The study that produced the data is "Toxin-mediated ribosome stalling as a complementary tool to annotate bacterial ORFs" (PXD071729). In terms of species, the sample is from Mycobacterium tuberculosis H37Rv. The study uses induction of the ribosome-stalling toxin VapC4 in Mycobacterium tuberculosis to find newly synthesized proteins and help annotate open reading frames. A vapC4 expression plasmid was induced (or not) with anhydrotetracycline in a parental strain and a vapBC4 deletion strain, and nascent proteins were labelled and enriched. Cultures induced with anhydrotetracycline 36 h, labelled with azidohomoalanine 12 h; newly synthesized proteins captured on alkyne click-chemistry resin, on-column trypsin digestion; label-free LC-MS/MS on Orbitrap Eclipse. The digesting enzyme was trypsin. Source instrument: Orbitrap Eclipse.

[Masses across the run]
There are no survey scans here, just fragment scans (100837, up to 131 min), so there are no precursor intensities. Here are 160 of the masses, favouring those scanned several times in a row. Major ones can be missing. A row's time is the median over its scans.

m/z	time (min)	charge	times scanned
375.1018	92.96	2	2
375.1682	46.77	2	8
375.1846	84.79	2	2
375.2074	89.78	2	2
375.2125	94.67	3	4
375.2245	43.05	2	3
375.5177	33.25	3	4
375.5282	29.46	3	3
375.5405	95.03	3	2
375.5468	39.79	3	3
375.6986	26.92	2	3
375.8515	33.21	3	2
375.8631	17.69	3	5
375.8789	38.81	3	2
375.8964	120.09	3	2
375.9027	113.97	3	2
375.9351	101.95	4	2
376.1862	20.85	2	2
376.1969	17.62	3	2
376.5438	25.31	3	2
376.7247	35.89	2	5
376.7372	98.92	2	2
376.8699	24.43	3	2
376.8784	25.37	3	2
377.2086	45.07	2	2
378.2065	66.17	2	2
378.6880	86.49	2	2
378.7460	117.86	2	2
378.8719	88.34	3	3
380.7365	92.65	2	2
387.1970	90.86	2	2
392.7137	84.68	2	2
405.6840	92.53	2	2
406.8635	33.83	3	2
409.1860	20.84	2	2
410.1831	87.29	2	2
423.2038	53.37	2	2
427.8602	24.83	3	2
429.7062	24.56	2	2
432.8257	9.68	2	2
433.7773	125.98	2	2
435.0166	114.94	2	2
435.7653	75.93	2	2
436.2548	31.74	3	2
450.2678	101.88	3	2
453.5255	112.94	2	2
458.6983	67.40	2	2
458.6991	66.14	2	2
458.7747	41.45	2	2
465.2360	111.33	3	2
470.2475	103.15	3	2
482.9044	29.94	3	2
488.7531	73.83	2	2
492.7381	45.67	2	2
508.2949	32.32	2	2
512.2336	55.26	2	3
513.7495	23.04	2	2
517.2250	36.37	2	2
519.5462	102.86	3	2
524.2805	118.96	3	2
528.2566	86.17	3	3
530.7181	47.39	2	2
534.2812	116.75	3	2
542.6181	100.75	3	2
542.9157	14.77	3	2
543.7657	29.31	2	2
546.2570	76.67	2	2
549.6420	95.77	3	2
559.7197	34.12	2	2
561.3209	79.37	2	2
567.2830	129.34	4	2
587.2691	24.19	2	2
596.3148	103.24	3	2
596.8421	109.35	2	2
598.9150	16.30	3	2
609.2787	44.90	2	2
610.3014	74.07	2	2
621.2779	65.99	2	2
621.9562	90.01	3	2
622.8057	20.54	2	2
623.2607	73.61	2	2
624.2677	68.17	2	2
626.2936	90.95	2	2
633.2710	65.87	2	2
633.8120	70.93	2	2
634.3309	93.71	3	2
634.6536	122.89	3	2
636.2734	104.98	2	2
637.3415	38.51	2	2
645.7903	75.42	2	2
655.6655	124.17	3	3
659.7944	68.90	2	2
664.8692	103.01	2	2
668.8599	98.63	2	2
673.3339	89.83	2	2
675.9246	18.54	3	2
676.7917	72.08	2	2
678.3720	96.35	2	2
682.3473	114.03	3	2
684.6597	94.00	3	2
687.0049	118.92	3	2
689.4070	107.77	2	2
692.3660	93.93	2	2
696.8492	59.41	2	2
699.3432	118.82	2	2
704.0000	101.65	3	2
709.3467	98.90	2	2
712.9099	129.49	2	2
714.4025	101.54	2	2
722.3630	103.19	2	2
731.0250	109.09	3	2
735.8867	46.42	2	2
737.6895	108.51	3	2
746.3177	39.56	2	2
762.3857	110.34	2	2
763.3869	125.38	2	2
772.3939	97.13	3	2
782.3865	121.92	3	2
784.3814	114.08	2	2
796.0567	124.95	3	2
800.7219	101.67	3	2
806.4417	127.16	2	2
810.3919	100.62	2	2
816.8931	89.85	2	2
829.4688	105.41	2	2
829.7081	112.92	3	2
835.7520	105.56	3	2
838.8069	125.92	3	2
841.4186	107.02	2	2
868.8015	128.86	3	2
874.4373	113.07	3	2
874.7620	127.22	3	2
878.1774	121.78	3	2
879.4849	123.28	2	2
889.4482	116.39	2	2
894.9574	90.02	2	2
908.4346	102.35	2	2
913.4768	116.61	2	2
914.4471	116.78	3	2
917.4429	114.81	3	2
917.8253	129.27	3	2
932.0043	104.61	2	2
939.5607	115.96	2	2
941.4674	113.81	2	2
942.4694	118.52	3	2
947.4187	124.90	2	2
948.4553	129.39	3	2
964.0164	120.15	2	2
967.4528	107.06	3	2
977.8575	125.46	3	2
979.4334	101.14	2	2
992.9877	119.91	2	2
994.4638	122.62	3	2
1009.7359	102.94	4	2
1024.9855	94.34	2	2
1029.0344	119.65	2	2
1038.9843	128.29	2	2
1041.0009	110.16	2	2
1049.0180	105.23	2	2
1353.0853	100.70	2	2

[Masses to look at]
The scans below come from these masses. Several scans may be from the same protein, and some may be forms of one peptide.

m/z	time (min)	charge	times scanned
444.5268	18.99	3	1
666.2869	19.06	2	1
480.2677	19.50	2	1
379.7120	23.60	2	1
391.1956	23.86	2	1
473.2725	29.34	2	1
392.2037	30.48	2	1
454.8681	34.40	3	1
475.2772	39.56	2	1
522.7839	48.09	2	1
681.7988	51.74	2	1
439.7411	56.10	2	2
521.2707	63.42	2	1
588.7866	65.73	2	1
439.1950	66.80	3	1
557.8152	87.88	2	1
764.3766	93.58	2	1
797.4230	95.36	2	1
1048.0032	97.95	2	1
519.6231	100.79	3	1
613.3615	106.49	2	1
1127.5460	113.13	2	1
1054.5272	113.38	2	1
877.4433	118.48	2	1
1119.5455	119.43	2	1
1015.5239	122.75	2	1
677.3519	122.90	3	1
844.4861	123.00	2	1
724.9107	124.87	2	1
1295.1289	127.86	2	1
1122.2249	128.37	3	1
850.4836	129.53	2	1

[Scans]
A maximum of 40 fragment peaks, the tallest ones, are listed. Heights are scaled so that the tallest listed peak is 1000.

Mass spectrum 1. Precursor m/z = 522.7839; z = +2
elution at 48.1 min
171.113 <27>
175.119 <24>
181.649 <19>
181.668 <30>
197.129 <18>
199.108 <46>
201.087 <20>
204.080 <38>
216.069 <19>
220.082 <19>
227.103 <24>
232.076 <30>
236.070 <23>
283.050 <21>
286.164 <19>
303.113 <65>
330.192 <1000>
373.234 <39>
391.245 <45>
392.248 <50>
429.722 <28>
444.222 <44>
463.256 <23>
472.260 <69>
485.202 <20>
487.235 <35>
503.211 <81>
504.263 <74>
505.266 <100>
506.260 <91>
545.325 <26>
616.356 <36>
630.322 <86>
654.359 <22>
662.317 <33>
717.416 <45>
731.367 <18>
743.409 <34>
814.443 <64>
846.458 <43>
Assignment: TPETAGLIDK
Assignment confidence: good
From: D-3-phosphoglycerate dehydrogenase (serA, P9WNX3)
Fragment annotation: 171.113 (a2), 199.108 (b2), 463.256 (y9-18^2+), 472.260 (y9^2+), 545.325 (y5), 717.416 (y7), 846.458 (y8)
Looks chimeric with: C(+57.02)AAISVPGDR, charge 2, m/z 523.26; its peaks: 175.119 (y1), 232.076 (b2), 303.113 (b3), 444.222 (y4), 630.322 (y6), 743.409 (y7), 814.443 (y8)

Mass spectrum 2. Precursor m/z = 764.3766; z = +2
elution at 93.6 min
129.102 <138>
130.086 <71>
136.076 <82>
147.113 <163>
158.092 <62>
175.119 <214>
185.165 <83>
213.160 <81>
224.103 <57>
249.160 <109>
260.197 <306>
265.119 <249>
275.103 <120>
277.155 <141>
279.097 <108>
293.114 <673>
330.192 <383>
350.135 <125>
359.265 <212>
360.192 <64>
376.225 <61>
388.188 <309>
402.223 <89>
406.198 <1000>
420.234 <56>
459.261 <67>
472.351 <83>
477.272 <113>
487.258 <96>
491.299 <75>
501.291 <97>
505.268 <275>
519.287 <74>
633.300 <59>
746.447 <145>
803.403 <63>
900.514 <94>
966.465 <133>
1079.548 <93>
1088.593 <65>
Assignment: YDAVIYAVGAQSDR
Assignment confidence: good
From: NADPH-ferredoxin reductase FprA (fprA, P9WIQ3)
Fragment annotation: 136.076 (imm Y), 158.092 (y1-17), 175.119 (y1), 279.097 (b2), 350.135 (b3), 633.300 (y6), 803.403 (y8), 966.465 (y9), 1079.548 (y10)

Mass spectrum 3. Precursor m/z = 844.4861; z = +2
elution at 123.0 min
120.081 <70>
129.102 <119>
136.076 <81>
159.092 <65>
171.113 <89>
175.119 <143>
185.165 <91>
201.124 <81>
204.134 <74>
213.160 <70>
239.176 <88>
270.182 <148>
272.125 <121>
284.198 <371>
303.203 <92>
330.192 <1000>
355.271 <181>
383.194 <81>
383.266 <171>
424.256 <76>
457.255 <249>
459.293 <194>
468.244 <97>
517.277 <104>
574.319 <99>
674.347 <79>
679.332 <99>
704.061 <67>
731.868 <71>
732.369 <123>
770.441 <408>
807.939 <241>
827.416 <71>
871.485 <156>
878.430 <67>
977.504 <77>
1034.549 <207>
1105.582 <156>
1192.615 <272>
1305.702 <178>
Assignment: LGLVLSAYTPVDGVVGK
Assignment confidence: firm
From: Probable helicase HelZ (helZ, I6YCF3)
Fragment annotation: 129.102 (y1-18), 136.076 (imm Y), 171.113 (b2), 185.165 (int(LV-28)), 201.124 (int(LS)), 204.134 (y2), 213.160 (int(LV)), 270.182 (int(GLV)), 272.125 (int(VDG)), 284.198 (b3), 303.203 (y3), 355.271 (a4), 383.266 (b4), 459.293 (y5), 468.244 (int(PVDGV)), 574.319 (y6), 770.441 (y8), 871.485 (y9), 1034.549 (y10), 1105.582 (y11), 1192.615 (y12), 1305.702 (y13)

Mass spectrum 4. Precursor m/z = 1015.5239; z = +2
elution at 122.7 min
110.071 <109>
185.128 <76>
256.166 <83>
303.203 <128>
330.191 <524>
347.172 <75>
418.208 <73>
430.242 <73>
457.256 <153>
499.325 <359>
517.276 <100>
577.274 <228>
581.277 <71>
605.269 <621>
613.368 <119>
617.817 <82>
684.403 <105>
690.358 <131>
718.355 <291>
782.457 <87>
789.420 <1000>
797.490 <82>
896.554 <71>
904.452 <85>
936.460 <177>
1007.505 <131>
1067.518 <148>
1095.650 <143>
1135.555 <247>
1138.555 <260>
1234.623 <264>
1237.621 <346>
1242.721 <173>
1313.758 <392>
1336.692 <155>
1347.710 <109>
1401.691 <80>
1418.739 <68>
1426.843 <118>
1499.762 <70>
Assignment: IAAFGAYVVAYDPYVSPAR
Assignment confidence: firm
From: D-3-phosphoglycerate dehydrogenase (serA, P9WNX3)
Fragment annotation: 185.128 (b2), 256.166 (b3), 347.172 (int(AAFG)), 430.242 (y4), 789.420 (y7), 904.452 (y8), 1067.518 (y9), 1138.555 (y10), 1237.621 (y11), 1336.692 (y12), 1499.762 (y13)

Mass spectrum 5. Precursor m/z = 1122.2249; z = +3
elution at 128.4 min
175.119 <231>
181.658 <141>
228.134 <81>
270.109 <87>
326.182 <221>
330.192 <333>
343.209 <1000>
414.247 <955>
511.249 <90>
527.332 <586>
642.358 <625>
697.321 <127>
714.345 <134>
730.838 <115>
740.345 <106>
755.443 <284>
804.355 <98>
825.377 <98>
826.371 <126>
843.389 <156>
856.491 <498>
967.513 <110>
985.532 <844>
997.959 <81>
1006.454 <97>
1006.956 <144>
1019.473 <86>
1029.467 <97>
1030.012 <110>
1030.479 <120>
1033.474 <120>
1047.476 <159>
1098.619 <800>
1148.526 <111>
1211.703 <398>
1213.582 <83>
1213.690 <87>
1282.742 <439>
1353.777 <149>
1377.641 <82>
Assignment: GIGATENAEGFTTQTM(+15.99)VADTAALIETLDIAPAR
Assignment confidence: firm
From: Putative non-heme bromoperoxidase BpoC (bpoC, P9WNH1)
Fragment annotation: 175.119 (y1), 228.134 (b3), 326.182 (y3-17), 343.209 (y3), 414.247 (y4), 511.249 (b6-18), 527.332 (y5), 642.358 (y6), 697.321 (b8-17), 714.345 (b8), 755.443 (y7), 825.377 (b9-18), 843.389 (b9), 856.491 (y8), 985.532 (y9), 1029.467 (b11-18), 1030.479 (b11-18 isotope), 1047.476 (b11), 1098.619 (y10), 1148.526 (b12), 1211.703 (y11), 1282.742 (y12), 1353.777 (y13), 1377.641 (b14)

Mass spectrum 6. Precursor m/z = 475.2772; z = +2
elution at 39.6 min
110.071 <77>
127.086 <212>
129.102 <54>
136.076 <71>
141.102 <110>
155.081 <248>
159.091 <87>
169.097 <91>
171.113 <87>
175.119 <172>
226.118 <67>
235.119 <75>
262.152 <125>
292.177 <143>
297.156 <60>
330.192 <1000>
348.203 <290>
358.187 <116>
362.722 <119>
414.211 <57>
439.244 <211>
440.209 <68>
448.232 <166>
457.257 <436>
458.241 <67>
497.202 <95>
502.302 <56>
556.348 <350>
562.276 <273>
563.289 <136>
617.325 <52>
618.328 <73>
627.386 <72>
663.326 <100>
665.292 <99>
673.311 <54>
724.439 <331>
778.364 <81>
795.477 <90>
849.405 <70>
Assignment: GPAPAPAQLK
Assignment confidence: good
From: Probable PhiRv2 prophage protein (Rv2652c, P71949)
Fragment annotation: 127.086 (a2), 129.102 (y1-18), 155.081 (b2), 226.118 (b3), 297.156 (int(PAQ)), 362.722 (y7^2+), 556.348 (y5), 627.386 (y6), 724.439 (y7), 795.477 (y8)
Looks chimeric with: APHTEEPTNWSR, charge 3, m/z 475.56; its peaks: 169.097 (b2), 175.119 (y1), 262.152 (y2), 448.232 (y3), 562.276 (y4), 663.326 (y5), 665.292 (b6)

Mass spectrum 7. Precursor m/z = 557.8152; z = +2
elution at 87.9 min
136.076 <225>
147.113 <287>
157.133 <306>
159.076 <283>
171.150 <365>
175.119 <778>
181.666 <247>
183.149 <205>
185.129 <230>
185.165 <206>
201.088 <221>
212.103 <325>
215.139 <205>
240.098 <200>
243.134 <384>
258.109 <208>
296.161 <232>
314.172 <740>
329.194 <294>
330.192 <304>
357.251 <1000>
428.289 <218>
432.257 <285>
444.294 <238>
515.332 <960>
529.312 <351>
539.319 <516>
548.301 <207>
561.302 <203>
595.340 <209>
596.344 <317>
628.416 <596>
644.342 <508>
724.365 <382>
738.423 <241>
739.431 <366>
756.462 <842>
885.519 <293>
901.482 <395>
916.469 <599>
Assignment: ASAEQIAAVVR
Assignment confidence: firm
From: Uncharacterized protein Rv0502 (Rv0502, P9WKT1)
Fragment annotation: 159.076 (b2), 175.119 (y1), 212.103 (b3-18), 444.294 (y4), 515.332 (y5), 628.416 (y6), 724.365 (b8-18), 885.519 (y8)

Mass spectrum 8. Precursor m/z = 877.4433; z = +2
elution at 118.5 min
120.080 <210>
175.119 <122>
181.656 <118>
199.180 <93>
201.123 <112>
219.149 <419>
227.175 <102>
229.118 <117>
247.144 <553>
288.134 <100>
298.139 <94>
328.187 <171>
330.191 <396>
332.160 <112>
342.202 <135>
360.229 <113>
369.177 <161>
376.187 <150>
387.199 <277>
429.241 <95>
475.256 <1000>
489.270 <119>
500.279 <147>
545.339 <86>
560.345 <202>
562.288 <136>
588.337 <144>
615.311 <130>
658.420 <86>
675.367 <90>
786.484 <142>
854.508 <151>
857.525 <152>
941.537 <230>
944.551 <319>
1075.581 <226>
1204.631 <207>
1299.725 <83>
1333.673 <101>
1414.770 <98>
Assignment: FTTAEEMSAQLTGVLR
Assignment confidence: firm
From: Serine/threonine-protein kinase PknG (pknG, P9WI73)
Fragment annotation: 120.080 (imm F), 175.119 (y1), 332.160 (b3-18), 545.339 (y5), 658.420 (y6), 786.484 (y7), 857.525 (y8), 944.551 (y9), 1075.581 (y10), 1204.631 (y11), 1333.673 (y12)

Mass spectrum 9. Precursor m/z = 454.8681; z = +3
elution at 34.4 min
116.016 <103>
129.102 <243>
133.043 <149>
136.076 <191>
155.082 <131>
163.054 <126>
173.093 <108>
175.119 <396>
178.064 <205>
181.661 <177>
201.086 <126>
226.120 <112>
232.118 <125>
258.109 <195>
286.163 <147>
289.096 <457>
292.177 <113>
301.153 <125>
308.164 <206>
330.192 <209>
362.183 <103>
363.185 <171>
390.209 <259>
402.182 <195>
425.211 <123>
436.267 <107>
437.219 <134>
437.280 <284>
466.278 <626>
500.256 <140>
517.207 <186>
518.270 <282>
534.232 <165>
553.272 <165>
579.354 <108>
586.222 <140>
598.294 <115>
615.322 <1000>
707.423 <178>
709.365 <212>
Assignment: C(+57.02)QLDC(+57.02)APQTNR
Assignment confidence: firm
From: Putative non-heme bromoperoxidase BpoC (bpoC, P9WNH1)
Fragment annotation: 133.043 (a1), 175.119 (y1), 226.120 (int(PQ)), 289.096 (b2), 308.164 (y5^2+), 390.209 (y3), 402.182 (b3), 500.256 (y4-18), 517.207 (b4), 518.270 (y4), 598.294 (y5-17), 615.322 (y5)

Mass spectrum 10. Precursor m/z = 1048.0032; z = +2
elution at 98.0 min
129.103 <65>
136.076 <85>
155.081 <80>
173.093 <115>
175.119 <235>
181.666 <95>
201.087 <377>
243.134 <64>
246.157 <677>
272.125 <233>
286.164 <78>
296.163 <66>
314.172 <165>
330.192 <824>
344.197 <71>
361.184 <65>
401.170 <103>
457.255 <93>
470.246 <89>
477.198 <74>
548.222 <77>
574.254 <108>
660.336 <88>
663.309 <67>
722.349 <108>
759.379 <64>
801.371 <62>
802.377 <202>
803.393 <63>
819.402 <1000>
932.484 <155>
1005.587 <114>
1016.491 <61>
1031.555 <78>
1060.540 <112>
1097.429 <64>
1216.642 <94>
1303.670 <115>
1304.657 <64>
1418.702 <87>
Assignment: AEAELYDSGVQLPPTYDAR
Assignment confidence: firm
From: Putative non-heme bromoperoxidase BpoC (bpoC, P9WNH1)
Fragment annotation: 136.076 (imm Y), 173.093 (a2), 175.119 (y1), 201.087 (b2), 243.134 (int(EL)), 246.157 (y2), 272.125 (b3), 296.163 (int(PPT)), 314.172 (int(AEL)), 361.184 (y3), 401.170 (b4), 477.198 (int(PTYD)), 574.254 (int(PPTYD)), 722.349 (y6), 802.377 (y7-17), 819.402 (y7), 932.484 (y8), 1060.540 (y9), 1216.642 (y11), 1303.670 (y12), 1418.702 (y13)

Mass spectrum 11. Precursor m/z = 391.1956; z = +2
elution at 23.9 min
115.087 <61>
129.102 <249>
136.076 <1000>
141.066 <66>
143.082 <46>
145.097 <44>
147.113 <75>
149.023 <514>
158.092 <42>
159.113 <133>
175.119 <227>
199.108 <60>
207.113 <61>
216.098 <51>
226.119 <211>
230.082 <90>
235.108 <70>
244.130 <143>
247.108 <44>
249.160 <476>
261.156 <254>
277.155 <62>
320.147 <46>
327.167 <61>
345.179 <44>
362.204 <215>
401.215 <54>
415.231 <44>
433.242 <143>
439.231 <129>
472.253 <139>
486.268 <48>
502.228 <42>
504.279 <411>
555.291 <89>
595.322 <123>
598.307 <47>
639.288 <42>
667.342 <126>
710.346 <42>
Assignment: ADGVYTR
Assignment confidence: firm
From: GDSL-like esterase Rv1075c (Rv1075c, O53423)
Fragment annotation: 136.076 (imm Y), 158.092 (y1-17), 175.119 (y1), 216.098 (a3), 439.231 (y3), 595.322 (y5), 710.346 (y6)
Looks chimeric with: LYAATNK, charge 2, m/z 390.72; its peaks: 147.113 (y1), 261.156 (y2), 277.155 (b2), 362.204 (y3), 433.242 (y4), 504.279 (y5), 667.342 (y6)

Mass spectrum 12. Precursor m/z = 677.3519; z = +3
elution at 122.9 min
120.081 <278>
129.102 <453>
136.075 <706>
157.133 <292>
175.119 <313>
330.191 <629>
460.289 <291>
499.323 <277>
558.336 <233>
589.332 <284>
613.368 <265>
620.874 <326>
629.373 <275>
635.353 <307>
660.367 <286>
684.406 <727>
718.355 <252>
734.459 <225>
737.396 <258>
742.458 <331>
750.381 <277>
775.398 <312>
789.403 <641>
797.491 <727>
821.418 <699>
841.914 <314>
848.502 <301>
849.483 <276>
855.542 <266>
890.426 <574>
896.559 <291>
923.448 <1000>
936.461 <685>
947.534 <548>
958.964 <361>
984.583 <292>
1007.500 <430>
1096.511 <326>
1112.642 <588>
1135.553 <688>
Assignment: IAAFGAYVVAYDPYVSPAR
Assignment confidence: tentative
From: D-3-phosphoglycerate dehydrogenase (serA, P9WNX3), if the peptide is right
Fragment annotation: 120.081 (imm F), 136.075 (imm Y), 157.133 (a2), 175.119 (y1), 750.381 (y13^2+), 923.448 (y17^2+), 958.964 (y18^2+)
Looks chimeric with: IKQEILAGIGGVR, charge 2, m/z 677.41; its peaks: 558.336 (y6), 629.373 (y7), 742.458 (y8), 855.542 (y9), 984.583 (y10), 1112.642 (y11)

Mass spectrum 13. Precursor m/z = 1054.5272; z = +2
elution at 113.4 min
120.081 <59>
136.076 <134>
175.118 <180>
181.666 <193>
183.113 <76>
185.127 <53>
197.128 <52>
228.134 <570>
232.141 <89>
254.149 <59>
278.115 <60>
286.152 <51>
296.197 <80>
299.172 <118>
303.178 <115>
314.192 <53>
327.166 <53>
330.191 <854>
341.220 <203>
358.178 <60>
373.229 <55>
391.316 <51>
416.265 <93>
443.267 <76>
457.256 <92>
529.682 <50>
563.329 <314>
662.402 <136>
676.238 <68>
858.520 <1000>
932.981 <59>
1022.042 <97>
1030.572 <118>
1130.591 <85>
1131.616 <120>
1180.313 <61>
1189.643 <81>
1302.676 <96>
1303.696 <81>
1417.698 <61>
Assignment: INLAYDDNGTGDPVVFIAGR via the M+1 peak
Assignment confidence: firm
From: Putative non-heme bromoperoxidase BpoC (bpoC, P9WNH1)
Fragment annotation: 120.081 (imm F), 136.076 (imm Y), 175.118 (y1), 185.127 (int(LA)), 197.128 (int(PV)), 228.134 (b2), 232.141 (y2), 286.152 (y3-17), 296.197 (int(PVV)), 299.172 (int(NLA)), 303.178 (y3), 341.220 (b3), 416.265 (y4), 443.267 (int(PVVF)), 563.329 (y5), 662.402 (y6), 858.520 (y8), 1030.572 (y10), 1131.616 (y11), 1302.676 (y13), 1417.698 (y14)

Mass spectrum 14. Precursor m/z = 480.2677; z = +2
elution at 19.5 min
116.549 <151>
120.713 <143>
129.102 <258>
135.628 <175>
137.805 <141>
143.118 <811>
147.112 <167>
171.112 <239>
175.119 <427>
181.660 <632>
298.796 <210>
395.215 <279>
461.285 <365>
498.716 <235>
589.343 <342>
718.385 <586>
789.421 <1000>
Assignment: GLAEQTGKR
Assignment confidence: firm
From: GDSL-like esterase Rv1075c (Rv1075c, O53423)
Fragment annotation: 143.118 (a2), 171.112 (b2), 175.119 (y1), 395.215 (y7^2+), 461.285 (y4), 589.343 (y5), 718.385 (y6), 789.421 (y7)

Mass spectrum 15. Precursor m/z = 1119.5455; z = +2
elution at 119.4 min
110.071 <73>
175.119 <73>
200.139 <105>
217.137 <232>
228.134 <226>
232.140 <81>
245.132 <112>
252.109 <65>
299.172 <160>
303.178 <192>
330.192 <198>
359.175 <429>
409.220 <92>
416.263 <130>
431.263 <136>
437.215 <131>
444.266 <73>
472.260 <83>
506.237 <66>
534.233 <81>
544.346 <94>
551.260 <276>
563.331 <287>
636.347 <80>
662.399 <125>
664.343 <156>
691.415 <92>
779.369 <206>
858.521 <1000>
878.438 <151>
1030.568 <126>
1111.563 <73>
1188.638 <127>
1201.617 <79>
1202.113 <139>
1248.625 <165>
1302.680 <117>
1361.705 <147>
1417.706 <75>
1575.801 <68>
Assignment: MINLAYDDNGTGDPVVFIAGR
Assignment confidence: firm
From: Putative non-heme bromoperoxidase BpoC (bpoC, P9WNH1)
Fragment annotation: 175.119 (y1), 200.139 (int(IN-28)), 217.137 (a2), 228.134 (int(IN)), 232.140 (y2), 245.132 (b2), 299.172 (int(NLA)), 303.178 (y3), 359.175 (b3), 416.263 (y4), 431.263 (int(VFIA)), 444.266 (a4), 472.260 (b4), 563.331 (y5), 662.399 (y6), 858.521 (y8), 1030.568 (y10), 1188.638 (y12), 1302.680 (y13), 1417.706 (y14)

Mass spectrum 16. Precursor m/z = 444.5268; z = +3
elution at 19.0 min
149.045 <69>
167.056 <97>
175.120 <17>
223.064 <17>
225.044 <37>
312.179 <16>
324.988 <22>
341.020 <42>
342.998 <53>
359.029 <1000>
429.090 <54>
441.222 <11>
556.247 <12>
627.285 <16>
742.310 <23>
Assignment: M(+15.99)SQQVDADEHR
Assignment confidence: good
From: ESX-1 secretion-associated protein EspD (espD, P9WJD5)
Fragment annotation: 175.120 (y1), 312.179 (y2), 441.222 (y3), 556.247 (y4), 627.285 (y5), 742.310 (y6)

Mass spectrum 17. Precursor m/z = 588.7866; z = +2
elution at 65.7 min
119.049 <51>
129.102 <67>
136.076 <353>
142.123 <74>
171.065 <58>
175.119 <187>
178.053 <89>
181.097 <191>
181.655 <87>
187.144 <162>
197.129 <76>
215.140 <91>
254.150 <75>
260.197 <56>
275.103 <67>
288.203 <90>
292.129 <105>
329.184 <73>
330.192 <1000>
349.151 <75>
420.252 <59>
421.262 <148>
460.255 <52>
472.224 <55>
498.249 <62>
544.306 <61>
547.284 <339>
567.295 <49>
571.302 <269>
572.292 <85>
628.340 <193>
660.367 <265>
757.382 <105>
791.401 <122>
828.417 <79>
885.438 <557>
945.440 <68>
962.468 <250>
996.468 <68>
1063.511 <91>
Assignment: YQGAEGPGELR
Assignment confidence: firm
From: Probable oxidoreductase (Rv1751, O65936)
Fragment annotation: 136.076 (imm Y), 175.119 (y1), 275.103 (b2-17), 288.203 (y2), 292.129 (b2), 349.151 (b3), 498.249 (y10-18^2+), 628.340 (y6), 757.382 (y7), 828.417 (y8), 885.438 (y9), 996.468 (y10-17)

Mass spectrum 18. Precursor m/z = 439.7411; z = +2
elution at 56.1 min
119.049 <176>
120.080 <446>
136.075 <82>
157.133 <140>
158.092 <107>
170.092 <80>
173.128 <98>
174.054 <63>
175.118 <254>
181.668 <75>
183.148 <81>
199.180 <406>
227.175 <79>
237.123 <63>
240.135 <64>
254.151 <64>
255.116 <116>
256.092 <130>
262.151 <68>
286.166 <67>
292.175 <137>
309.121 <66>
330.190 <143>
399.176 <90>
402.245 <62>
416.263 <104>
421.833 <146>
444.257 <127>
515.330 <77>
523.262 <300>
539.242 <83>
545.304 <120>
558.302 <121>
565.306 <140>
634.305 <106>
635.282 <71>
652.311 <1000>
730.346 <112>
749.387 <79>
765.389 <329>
Assignment: LLENFSR
Assignment confidence: firm
From: Putative non-heme bromoperoxidase BpoC (bpoC, P9WNH1)
Fragment annotation: 120.080 (imm F), 158.092 (y1-17), 175.118 (y1), 199.180 (a2), 227.175 (b2), 262.151 (y2), 523.262 (y4), 635.282 (y5-17), 652.311 (y5), 765.389 (y6)

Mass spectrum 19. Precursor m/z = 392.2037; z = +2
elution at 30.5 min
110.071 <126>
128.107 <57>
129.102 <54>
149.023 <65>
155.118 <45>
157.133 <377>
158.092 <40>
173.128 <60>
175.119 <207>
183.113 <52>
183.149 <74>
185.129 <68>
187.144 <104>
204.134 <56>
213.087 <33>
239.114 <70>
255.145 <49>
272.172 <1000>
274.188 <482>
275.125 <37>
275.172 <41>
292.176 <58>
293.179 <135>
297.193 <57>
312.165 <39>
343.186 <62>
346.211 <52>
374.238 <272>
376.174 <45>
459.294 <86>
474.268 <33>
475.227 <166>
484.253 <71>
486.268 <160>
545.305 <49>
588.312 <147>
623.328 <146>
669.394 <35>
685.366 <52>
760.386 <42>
Assignment: AIDPDPR
Assignment confidence: good
From: Serine/threonine-protein kinase PknG (pknG, P9WI73)
Fragment annotation: 157.133 (a2), 158.092 (y1-17), 175.119 (y1), 185.129 (b2), 255.145 (y2-17), 272.172 (y2), 484.253 (y4)

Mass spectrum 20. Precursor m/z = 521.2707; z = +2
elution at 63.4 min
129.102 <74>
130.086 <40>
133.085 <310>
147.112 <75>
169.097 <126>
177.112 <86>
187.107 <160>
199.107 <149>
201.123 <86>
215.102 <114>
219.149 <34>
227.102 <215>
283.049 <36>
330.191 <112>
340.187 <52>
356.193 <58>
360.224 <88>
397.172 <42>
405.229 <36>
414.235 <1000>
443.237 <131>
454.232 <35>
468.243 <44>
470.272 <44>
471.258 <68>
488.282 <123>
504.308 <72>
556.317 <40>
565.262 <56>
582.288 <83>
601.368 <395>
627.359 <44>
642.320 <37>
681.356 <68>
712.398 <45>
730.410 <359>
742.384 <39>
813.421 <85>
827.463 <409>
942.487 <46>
Assignment: EVADALPNGR
Assignment confidence: good
From: Putative non-heme bromoperoxidase BpoC (bpoC, P9WNH1)
Fragment annotation: 201.123 (a2), 397.172 (b4-18), 443.237 (y4), 556.317 (y5), 627.359 (y6), 742.384 (y7), 813.421 (y8)

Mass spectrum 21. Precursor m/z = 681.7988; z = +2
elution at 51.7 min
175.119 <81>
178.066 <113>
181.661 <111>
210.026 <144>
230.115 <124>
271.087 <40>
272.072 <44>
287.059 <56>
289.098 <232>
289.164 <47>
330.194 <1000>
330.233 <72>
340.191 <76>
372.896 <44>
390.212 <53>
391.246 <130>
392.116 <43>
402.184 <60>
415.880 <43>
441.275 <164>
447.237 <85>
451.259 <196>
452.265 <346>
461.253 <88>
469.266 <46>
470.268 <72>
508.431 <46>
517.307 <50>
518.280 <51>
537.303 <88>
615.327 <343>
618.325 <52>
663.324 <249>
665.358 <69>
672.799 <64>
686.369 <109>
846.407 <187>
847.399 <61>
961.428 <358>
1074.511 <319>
The same neutral mass as scan 9, at another charge, but 17 min later. The peaks in common include scan 9's b2, b3, y1, y3, y4 and y5.
Assignment: C(+57.02)QLDC(+57.02)APQTNR
Assignment confidence: firm
From: Putative non-heme bromoperoxidase BpoC (bpoC, P9WNH1)
Fragment annotation: 175.119 (y1), 271.087 (b2-18), 272.072 (b2-17), 289.098 (b2), 289.164 (y2), 390.212 (y3), 402.184 (b3), 518.280 (y4), 615.327 (y5), 672.799 (p-18^2+), 686.369 (y6), 846.407 (y7), 961.428 (y8), 1074.511 (y9)

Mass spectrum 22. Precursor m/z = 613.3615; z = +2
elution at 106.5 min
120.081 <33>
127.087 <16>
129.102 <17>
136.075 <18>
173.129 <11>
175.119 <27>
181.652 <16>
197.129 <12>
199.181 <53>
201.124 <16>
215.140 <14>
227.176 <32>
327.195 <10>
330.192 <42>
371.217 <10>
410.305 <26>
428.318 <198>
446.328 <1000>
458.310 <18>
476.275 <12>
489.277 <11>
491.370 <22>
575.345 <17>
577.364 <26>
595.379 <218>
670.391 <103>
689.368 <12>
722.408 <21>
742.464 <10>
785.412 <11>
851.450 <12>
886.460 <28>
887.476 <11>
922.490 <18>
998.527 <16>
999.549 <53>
Assignment: ILLTDPDVLAR
Assignment confidence: good
From: NADPH-ferredoxin reductase FprA (fprA, P9WIQ3)
Fragment annotation: 175.119 (y1), 199.181 (a2), 227.176 (b2), 458.310 (y4), 670.391 (y6), 785.412 (y7), 886.460 (y8), 999.549 (y9)

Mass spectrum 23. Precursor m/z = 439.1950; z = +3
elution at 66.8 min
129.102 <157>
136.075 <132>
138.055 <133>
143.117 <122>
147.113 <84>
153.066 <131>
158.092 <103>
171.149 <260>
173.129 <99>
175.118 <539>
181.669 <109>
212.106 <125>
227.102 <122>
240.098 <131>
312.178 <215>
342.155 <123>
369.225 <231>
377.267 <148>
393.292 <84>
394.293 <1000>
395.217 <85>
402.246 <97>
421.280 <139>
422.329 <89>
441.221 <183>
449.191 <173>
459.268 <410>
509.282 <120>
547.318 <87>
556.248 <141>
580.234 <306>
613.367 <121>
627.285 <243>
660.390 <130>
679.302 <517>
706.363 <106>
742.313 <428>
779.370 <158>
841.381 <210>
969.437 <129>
Compared with scan 16, this peptide measures about 16.00 Da lighter. Shared peaks include scan 16's y1, y2, y3, y4, y5 and y6.
Assignment: MSQQVDADEHR
Assignment confidence: firm
From: ESX-1 secretion-associated protein EspD (espD, P9WJD5)
Fragment annotation: 158.092 (y1-17), 175.118 (y1), 212.106 (y3-18^2+), 312.178 (y2), 441.221 (y3), 556.248 (y4), 627.285 (y5), 742.313 (y6), 841.381 (y7), 969.437 (y8)

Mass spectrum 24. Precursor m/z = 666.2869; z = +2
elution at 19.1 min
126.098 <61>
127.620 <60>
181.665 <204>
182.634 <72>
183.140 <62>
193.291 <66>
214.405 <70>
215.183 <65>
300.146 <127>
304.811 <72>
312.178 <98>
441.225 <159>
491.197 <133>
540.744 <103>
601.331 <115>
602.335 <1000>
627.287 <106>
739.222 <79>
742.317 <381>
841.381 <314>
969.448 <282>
The same neutral mass as scan 16, in a different charge state and at about the same time. Shared peaks include scan 16's y2, y3, y5 and y6.
Assignment: M(+15.99)SQQVDADEHR
Assignment confidence: firm
From: ESX-1 secretion-associated protein EspD (espD, P9WJD5)
Fragment annotation: 312.178 (y2), 441.225 (y3), 491.197 (b4), 540.744 (y9-17^2+), 627.287 (y5), 742.317 (y6), 841.381 (y7), 969.448 (y8)

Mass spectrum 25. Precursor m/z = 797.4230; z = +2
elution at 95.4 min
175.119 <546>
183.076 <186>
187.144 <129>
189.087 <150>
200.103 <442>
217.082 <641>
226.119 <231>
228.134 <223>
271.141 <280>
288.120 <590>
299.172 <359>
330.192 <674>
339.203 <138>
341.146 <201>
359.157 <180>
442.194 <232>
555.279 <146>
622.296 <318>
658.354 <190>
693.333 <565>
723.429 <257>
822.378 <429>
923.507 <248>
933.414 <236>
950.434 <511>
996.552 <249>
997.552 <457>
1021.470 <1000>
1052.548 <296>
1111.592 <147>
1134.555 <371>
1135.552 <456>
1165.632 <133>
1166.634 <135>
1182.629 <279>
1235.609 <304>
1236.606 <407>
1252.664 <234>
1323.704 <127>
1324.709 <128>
Assignment: AQAASLEAEHQAIVR
Assignment confidence: firm
From: ESAT-6-like protein EsxN (esxN, P9WNJ3)
Fragment annotation: 175.119 (y1), 183.076 (b2-17), 200.103 (b2), 271.141 (b3), 723.429 (y6), 923.507 (y8), 1052.548 (y9), 1165.632 (y10), 1166.634 (y10 isotope), 1252.664 (y11), 1323.704 (y12), 1324.709 (y12 isotope)
Looks chimeric with: TDAATLAQEAGNFER, charge 2, m/z 797.38; its peaks: 217.082 (b2), 288.120 (b3), 359.157 (b4), 622.296 (y5), 693.333 (y6), 822.378 (y7), 950.434 (y8), 1021.470 (y9), 1134.555 (y10), 1235.609 (y11)

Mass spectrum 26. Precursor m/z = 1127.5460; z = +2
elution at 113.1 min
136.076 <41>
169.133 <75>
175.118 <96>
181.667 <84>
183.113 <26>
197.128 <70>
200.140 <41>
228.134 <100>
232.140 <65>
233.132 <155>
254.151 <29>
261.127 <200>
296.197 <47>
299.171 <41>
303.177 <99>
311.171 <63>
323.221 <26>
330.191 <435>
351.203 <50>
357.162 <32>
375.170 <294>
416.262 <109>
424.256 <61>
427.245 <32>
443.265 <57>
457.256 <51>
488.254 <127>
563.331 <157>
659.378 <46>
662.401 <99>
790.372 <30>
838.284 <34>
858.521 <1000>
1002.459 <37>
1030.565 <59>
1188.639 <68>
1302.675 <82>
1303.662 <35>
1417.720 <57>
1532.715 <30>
Against scan 15, the neutral mass is about 16.00 Da heavier. Recurring here: that scan's y4, y5, y6, y8, y10, y12, y13 and y14. Moved by the same mass: scan 15's b2 to 261.127, b3 to 375.170, b4 to 488.254.
Assignment: M(+15.99)INLAYDDNGTGDPVVFIAGR
Assignment confidence: firm
From: Putative non-heme bromoperoxidase BpoC (bpoC, P9WNH1)
Fragment annotation: 136.076 (imm Y), 175.118 (y1), 197.128 (b2-64), 200.140 (int(IN-28)), 228.134 (int(IN)), 232.140 (y2), 233.132 (a2), 261.127 (b2), 296.197 (int(PVV)), 299.171 (int(NLA)), 303.177 (y3), 311.171 (b3-64), 357.162 (b3-18), 375.170 (b3), 416.262 (y4), 424.256 (b4-64), 443.265 (int(PVVF)), 488.254 (b4), 563.331 (y5), 662.401 (y6), 858.521 (y8), 1002.459 (b9-64), 1030.565 (y10), 1188.639 (y12), 1302.675 (y13), 1417.720 (y14)

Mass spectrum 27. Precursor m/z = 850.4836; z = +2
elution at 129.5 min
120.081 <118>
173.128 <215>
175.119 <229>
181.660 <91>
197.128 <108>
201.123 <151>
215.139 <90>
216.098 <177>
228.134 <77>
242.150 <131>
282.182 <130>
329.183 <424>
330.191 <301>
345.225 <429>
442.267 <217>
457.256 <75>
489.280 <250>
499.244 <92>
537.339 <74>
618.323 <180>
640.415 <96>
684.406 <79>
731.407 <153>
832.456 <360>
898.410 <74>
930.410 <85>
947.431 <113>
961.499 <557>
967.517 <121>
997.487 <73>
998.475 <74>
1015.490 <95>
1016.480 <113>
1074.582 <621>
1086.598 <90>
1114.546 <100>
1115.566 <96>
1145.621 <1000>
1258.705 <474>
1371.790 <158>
Assignment: TVQLLALETLESVQR
Assignment confidence: firm
From: Probable helicase HelZ (helZ, I6YCF3)
Fragment annotation: 173.128 (a2), 175.119 (y1), 197.128 (int(TL-18)), 201.123 (b2), 215.139 (int(TL)), 228.134 (int(VQ)), 242.150 (int(QL)), 329.183 (b3), 442.267 (b4), 489.280 (y4), 537.339 (b5-18), 618.323 (y5), 731.407 (y6), 832.456 (y7), 961.499 (y8), 1074.582 (y9), 1145.621 (y10), 1258.705 (y11), 1371.790 (y12)

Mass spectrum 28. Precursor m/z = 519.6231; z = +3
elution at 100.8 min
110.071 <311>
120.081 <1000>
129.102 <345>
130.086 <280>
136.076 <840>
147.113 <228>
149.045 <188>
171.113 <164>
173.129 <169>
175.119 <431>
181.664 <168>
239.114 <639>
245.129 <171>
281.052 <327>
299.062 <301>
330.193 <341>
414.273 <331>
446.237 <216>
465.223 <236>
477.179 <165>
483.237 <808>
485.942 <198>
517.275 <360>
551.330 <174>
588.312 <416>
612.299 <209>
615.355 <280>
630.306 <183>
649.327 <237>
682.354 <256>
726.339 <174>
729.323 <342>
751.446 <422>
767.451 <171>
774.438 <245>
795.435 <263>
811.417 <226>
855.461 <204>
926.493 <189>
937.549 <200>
Assignment: TPETAGLIDKEALAK
Assignment confidence: tentative
From: D-3-phosphoglycerate dehydrogenase (serA, P9WNX3), if the peptide is right
Fragment annotation: 129.102 (y1-18), 130.086 (y1-17), 147.113 (y1), 171.113 (a2), 485.942 (y14^3+), 615.355 (y12^2+), 774.438 (y7)

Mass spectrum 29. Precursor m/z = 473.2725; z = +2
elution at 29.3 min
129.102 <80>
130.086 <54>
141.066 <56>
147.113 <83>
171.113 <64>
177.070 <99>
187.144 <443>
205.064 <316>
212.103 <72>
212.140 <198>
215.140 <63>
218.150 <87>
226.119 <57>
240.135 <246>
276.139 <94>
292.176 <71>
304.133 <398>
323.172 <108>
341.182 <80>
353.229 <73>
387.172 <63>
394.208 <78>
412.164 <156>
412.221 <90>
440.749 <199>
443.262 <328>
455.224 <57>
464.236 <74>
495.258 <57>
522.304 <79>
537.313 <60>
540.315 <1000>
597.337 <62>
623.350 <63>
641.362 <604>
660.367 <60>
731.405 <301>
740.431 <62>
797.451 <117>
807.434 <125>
Assignment: TIAAGNTVAK
Assignment confidence: good
From: Putative diacyglycerol O-acyltransferase Rv1760 (Rv1760, P9WKB9) (or a close relative)
Fragment annotation: 129.102 (y1-18), 130.086 (y1-17), 147.113 (y1), 187.144 (a2), 215.140 (b2), 218.150 (y2), 660.367 (y7), 731.405 (y8)
Looks chimeric with: M(+15.99)GVTPPQAK, charge 2, m/z 472.75; its peaks: 205.064 (b2), 304.133 (b3), 443.262 (y4), 540.315 (y5), 641.362 (y6), 740.431 (y7), 797.451 (y8)

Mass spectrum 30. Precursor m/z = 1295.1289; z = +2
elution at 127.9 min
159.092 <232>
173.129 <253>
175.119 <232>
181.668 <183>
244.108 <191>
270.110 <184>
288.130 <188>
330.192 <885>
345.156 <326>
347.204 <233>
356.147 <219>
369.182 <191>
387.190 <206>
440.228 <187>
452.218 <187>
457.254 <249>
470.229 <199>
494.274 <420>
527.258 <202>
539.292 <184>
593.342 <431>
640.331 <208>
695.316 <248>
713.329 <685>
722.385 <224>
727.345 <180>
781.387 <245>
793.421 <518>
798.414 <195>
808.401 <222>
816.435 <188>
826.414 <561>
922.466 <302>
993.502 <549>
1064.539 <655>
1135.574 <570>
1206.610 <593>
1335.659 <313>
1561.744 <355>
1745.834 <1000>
Assignment: TVGETWGLPSPEEAAAAEAEVFATR
Assignment confidence: firm
From: ESX-1 secretion-associated protein EspD (espD, P9WJD5)
Fragment annotation: 159.092 (imm W), 173.129 (a2), 175.119 (y1), 244.108 (int(WG)), 345.156 (int(TWG)), 347.204 (y3), 356.147 (int(PEE)), 369.182 (b4-18), 387.190 (b4), 470.229 (b5-18), 494.274 (y4), 593.342 (y5), 713.329 (b7-18), 722.385 (y6), 781.387 (y15^2+), 793.421 (y7), 826.414 (b8-18), 922.466 (y8), 993.502 (y9), 1064.539 (y10), 1135.574 (y11), 1206.610 (y12), 1335.659 (y13), 1561.744 (y15), 1745.834 (y17)

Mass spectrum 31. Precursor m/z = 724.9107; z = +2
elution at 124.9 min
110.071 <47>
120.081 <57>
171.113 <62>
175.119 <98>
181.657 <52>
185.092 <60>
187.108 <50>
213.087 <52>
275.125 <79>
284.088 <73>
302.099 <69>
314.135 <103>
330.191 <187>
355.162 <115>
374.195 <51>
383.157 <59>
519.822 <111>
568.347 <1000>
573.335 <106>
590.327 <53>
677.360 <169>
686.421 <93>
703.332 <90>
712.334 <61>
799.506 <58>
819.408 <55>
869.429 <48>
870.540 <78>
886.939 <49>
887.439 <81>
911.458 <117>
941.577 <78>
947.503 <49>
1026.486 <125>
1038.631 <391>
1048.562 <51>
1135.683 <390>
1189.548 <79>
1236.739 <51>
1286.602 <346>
Assignment: DPTPPAALLGLVER
Assignment confidence: firm
From: Probable oxidoreductase (Rv1751, O65936)
Fragment annotation: 171.113 (int(LG)), 175.119 (y1), 185.092 (a2), 213.087 (b2), 314.135 (b3), 519.822 (y10^2+), 568.347 (y11^2+), 573.335 (y5), 686.421 (y6), 799.506 (y7), 870.540 (y8), 941.577 (y9), 1038.631 (y10), 1135.683 (y11), 1236.739 (y12)
Looks chimeric with: EGDVLVHHPYDSFSTSVQR, charge 3, m/z 725.02; its peaks: 302.099 (b3), 590.327 (y5), 677.360 (y6), 887.439 (b8), 911.458 (y8), 1026.486 (y9), 1189.548 (y10), 1286.602 (y11)

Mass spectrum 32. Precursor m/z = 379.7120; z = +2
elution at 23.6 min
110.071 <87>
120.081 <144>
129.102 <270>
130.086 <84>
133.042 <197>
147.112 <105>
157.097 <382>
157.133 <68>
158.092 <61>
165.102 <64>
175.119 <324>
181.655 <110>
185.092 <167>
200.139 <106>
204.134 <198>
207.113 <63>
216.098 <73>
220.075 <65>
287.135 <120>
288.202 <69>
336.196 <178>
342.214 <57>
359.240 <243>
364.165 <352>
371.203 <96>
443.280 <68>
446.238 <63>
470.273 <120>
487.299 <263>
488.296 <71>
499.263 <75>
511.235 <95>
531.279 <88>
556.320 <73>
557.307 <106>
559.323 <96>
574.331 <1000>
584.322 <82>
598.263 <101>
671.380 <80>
Assignment: SPSQALR
Assignment confidence: firm
From: Probable helicase HelZ (helZ, I6YCF3)
Fragment annotation: 157.097 (a2), 158.092 (y1-17), 175.119 (y1), 185.092 (b2), 216.098 (int(SQ)), 287.135 (int(SQA)), 288.202 (y2), 336.196 (y6^2+), 342.214 (y3-17), 359.240 (y3), 470.273 (y4-17), 487.299 (y4), 556.320 (y5-18), 557.307 (y5-17), 574.331 (y5), 671.380 (y6)

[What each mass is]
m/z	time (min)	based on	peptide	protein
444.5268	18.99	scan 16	M(+15.99)SQQVDADEHR	espD
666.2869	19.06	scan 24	M(+15.99)SQQVDADEHR	espD
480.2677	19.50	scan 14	GLAEQTGKR	Rv1075c
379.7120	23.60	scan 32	SPSQALR	helZ
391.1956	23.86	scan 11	ADGVYTR	Rv1075c
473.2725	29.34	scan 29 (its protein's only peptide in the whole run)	TIAAGNTVAK	Rv1760 (or a close relative) (rests on one peptide)
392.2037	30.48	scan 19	AIDPDPR	pknG
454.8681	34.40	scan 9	C(+57.02)QLDC(+57.02)APQTNR	bpoC
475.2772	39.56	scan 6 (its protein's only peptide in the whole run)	GPAPAPAQLK	Probable PhiRv2 prophage protein (P71949) (rests on one peptide)
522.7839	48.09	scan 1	TPETAGLIDK	serA
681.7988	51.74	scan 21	C(+57.02)QLDC(+57.02)APQTNR	bpoC
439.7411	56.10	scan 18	LLENFSR	bpoC
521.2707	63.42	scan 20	EVADALPNGR	bpoC
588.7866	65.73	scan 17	YQGAEGPGELR	Probable oxidoreductase (O65936)
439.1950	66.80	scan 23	MSQQVDADEHR	espD
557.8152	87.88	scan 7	ASAEQIAAVVR	Rv0502
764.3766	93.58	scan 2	YDAVIYAVGAQSDR	fprA
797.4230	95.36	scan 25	AQAASLEAEHQAIVR	esxN
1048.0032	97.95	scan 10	AEAELYDSGVQLPPTYDAR	bpoC
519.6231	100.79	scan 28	TPETAGLIDKEALAK (uncertain)	serA, if the peptide is right
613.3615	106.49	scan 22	ILLTDPDVLAR	fprA
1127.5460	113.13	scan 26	M(+15.99)INLAYDDNGTGDPVVFIAGR	bpoC
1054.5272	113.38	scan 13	INLAYDDNGTGDPVVFIAGR via the M+1 peak	bpoC
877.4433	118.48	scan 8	FTTAEEMSAQLTGVLR	pknG
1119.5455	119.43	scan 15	MINLAYDDNGTGDPVVFIAGR	bpoC
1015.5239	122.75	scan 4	IAAFGAYVVAYDPYVSPAR	serA
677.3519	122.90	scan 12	IAAFGAYVVAYDPYVSPAR (uncertain)	serA, if the peptide is right
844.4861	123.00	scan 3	LGLVLSAYTPVDGVVGK	helZ
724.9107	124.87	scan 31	DPTPPAALLGLVER	Probable oxidoreductase (O65936)
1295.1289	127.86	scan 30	TVGETWGLPSPEEAAAAEAEVFATR	espD
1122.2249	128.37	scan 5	GIGATENAEGFTTQTM(+15.99)VADTAALIETLDIAPAR	bpoC
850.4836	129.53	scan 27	TVQLLALETLESVQR	helZ

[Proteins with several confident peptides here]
- Scans 1 and 4: 2 peptides of D-3-phosphoglycerate dehydrogenase (serA, P9WNX3). These scans cover residues 160-178 and 206-215 of its 528 residues. Scans 12 and 28 may belong here too.
- Scans 2 and 22: 2 peptides of NADPH-ferredoxin reductase FprA (fprA, P9WIQ3). These scans cover residues 97-110 and 165-175 of its 456 residues.
- Scans 3, 27 and 32: 3 peptides of Probable helicase HelZ (helZ, I6YCF3). These scans cover residues 27-33, 393-409 and 565-579 of its 1013 residues.
- Scans 5, 9, 10, 13, 15, 18, 20, 21 and 26: 7 peptides of Putative non-heme bromoperoxidase BpoC (bpoC, P9WNH1). These scans cover residues 1-21, 50-82, 126-144, 147-153, 182-192 and 221-230 of its 262 residues.
- Scans 8 and 19: 2 peptides of Serine/threonine-protein kinase PknG (pknG, P9WI73). These scans cover residues 373-379 and 382-397 of its 750 residues.
- Scans 11 and 14: 2 peptides of GDSL-like esterase Rv1075c (Rv1075c, O53423). These scans cover residues 50-56 and 101-109 of its 314 residues.
- Scans 16, 23, 24 and 30: 2 peptides of ESX-1 secretion-associated protein EspD (espD, P9WJD5). These scans cover residues 128-138 and 145-169 of its 184 residues.
- Scans 17 and 31: 2 peptides of Probable oxidoreductase (Rv1751, O65936). These scans cover residues 193-203 and 412-425 of its 460 residues.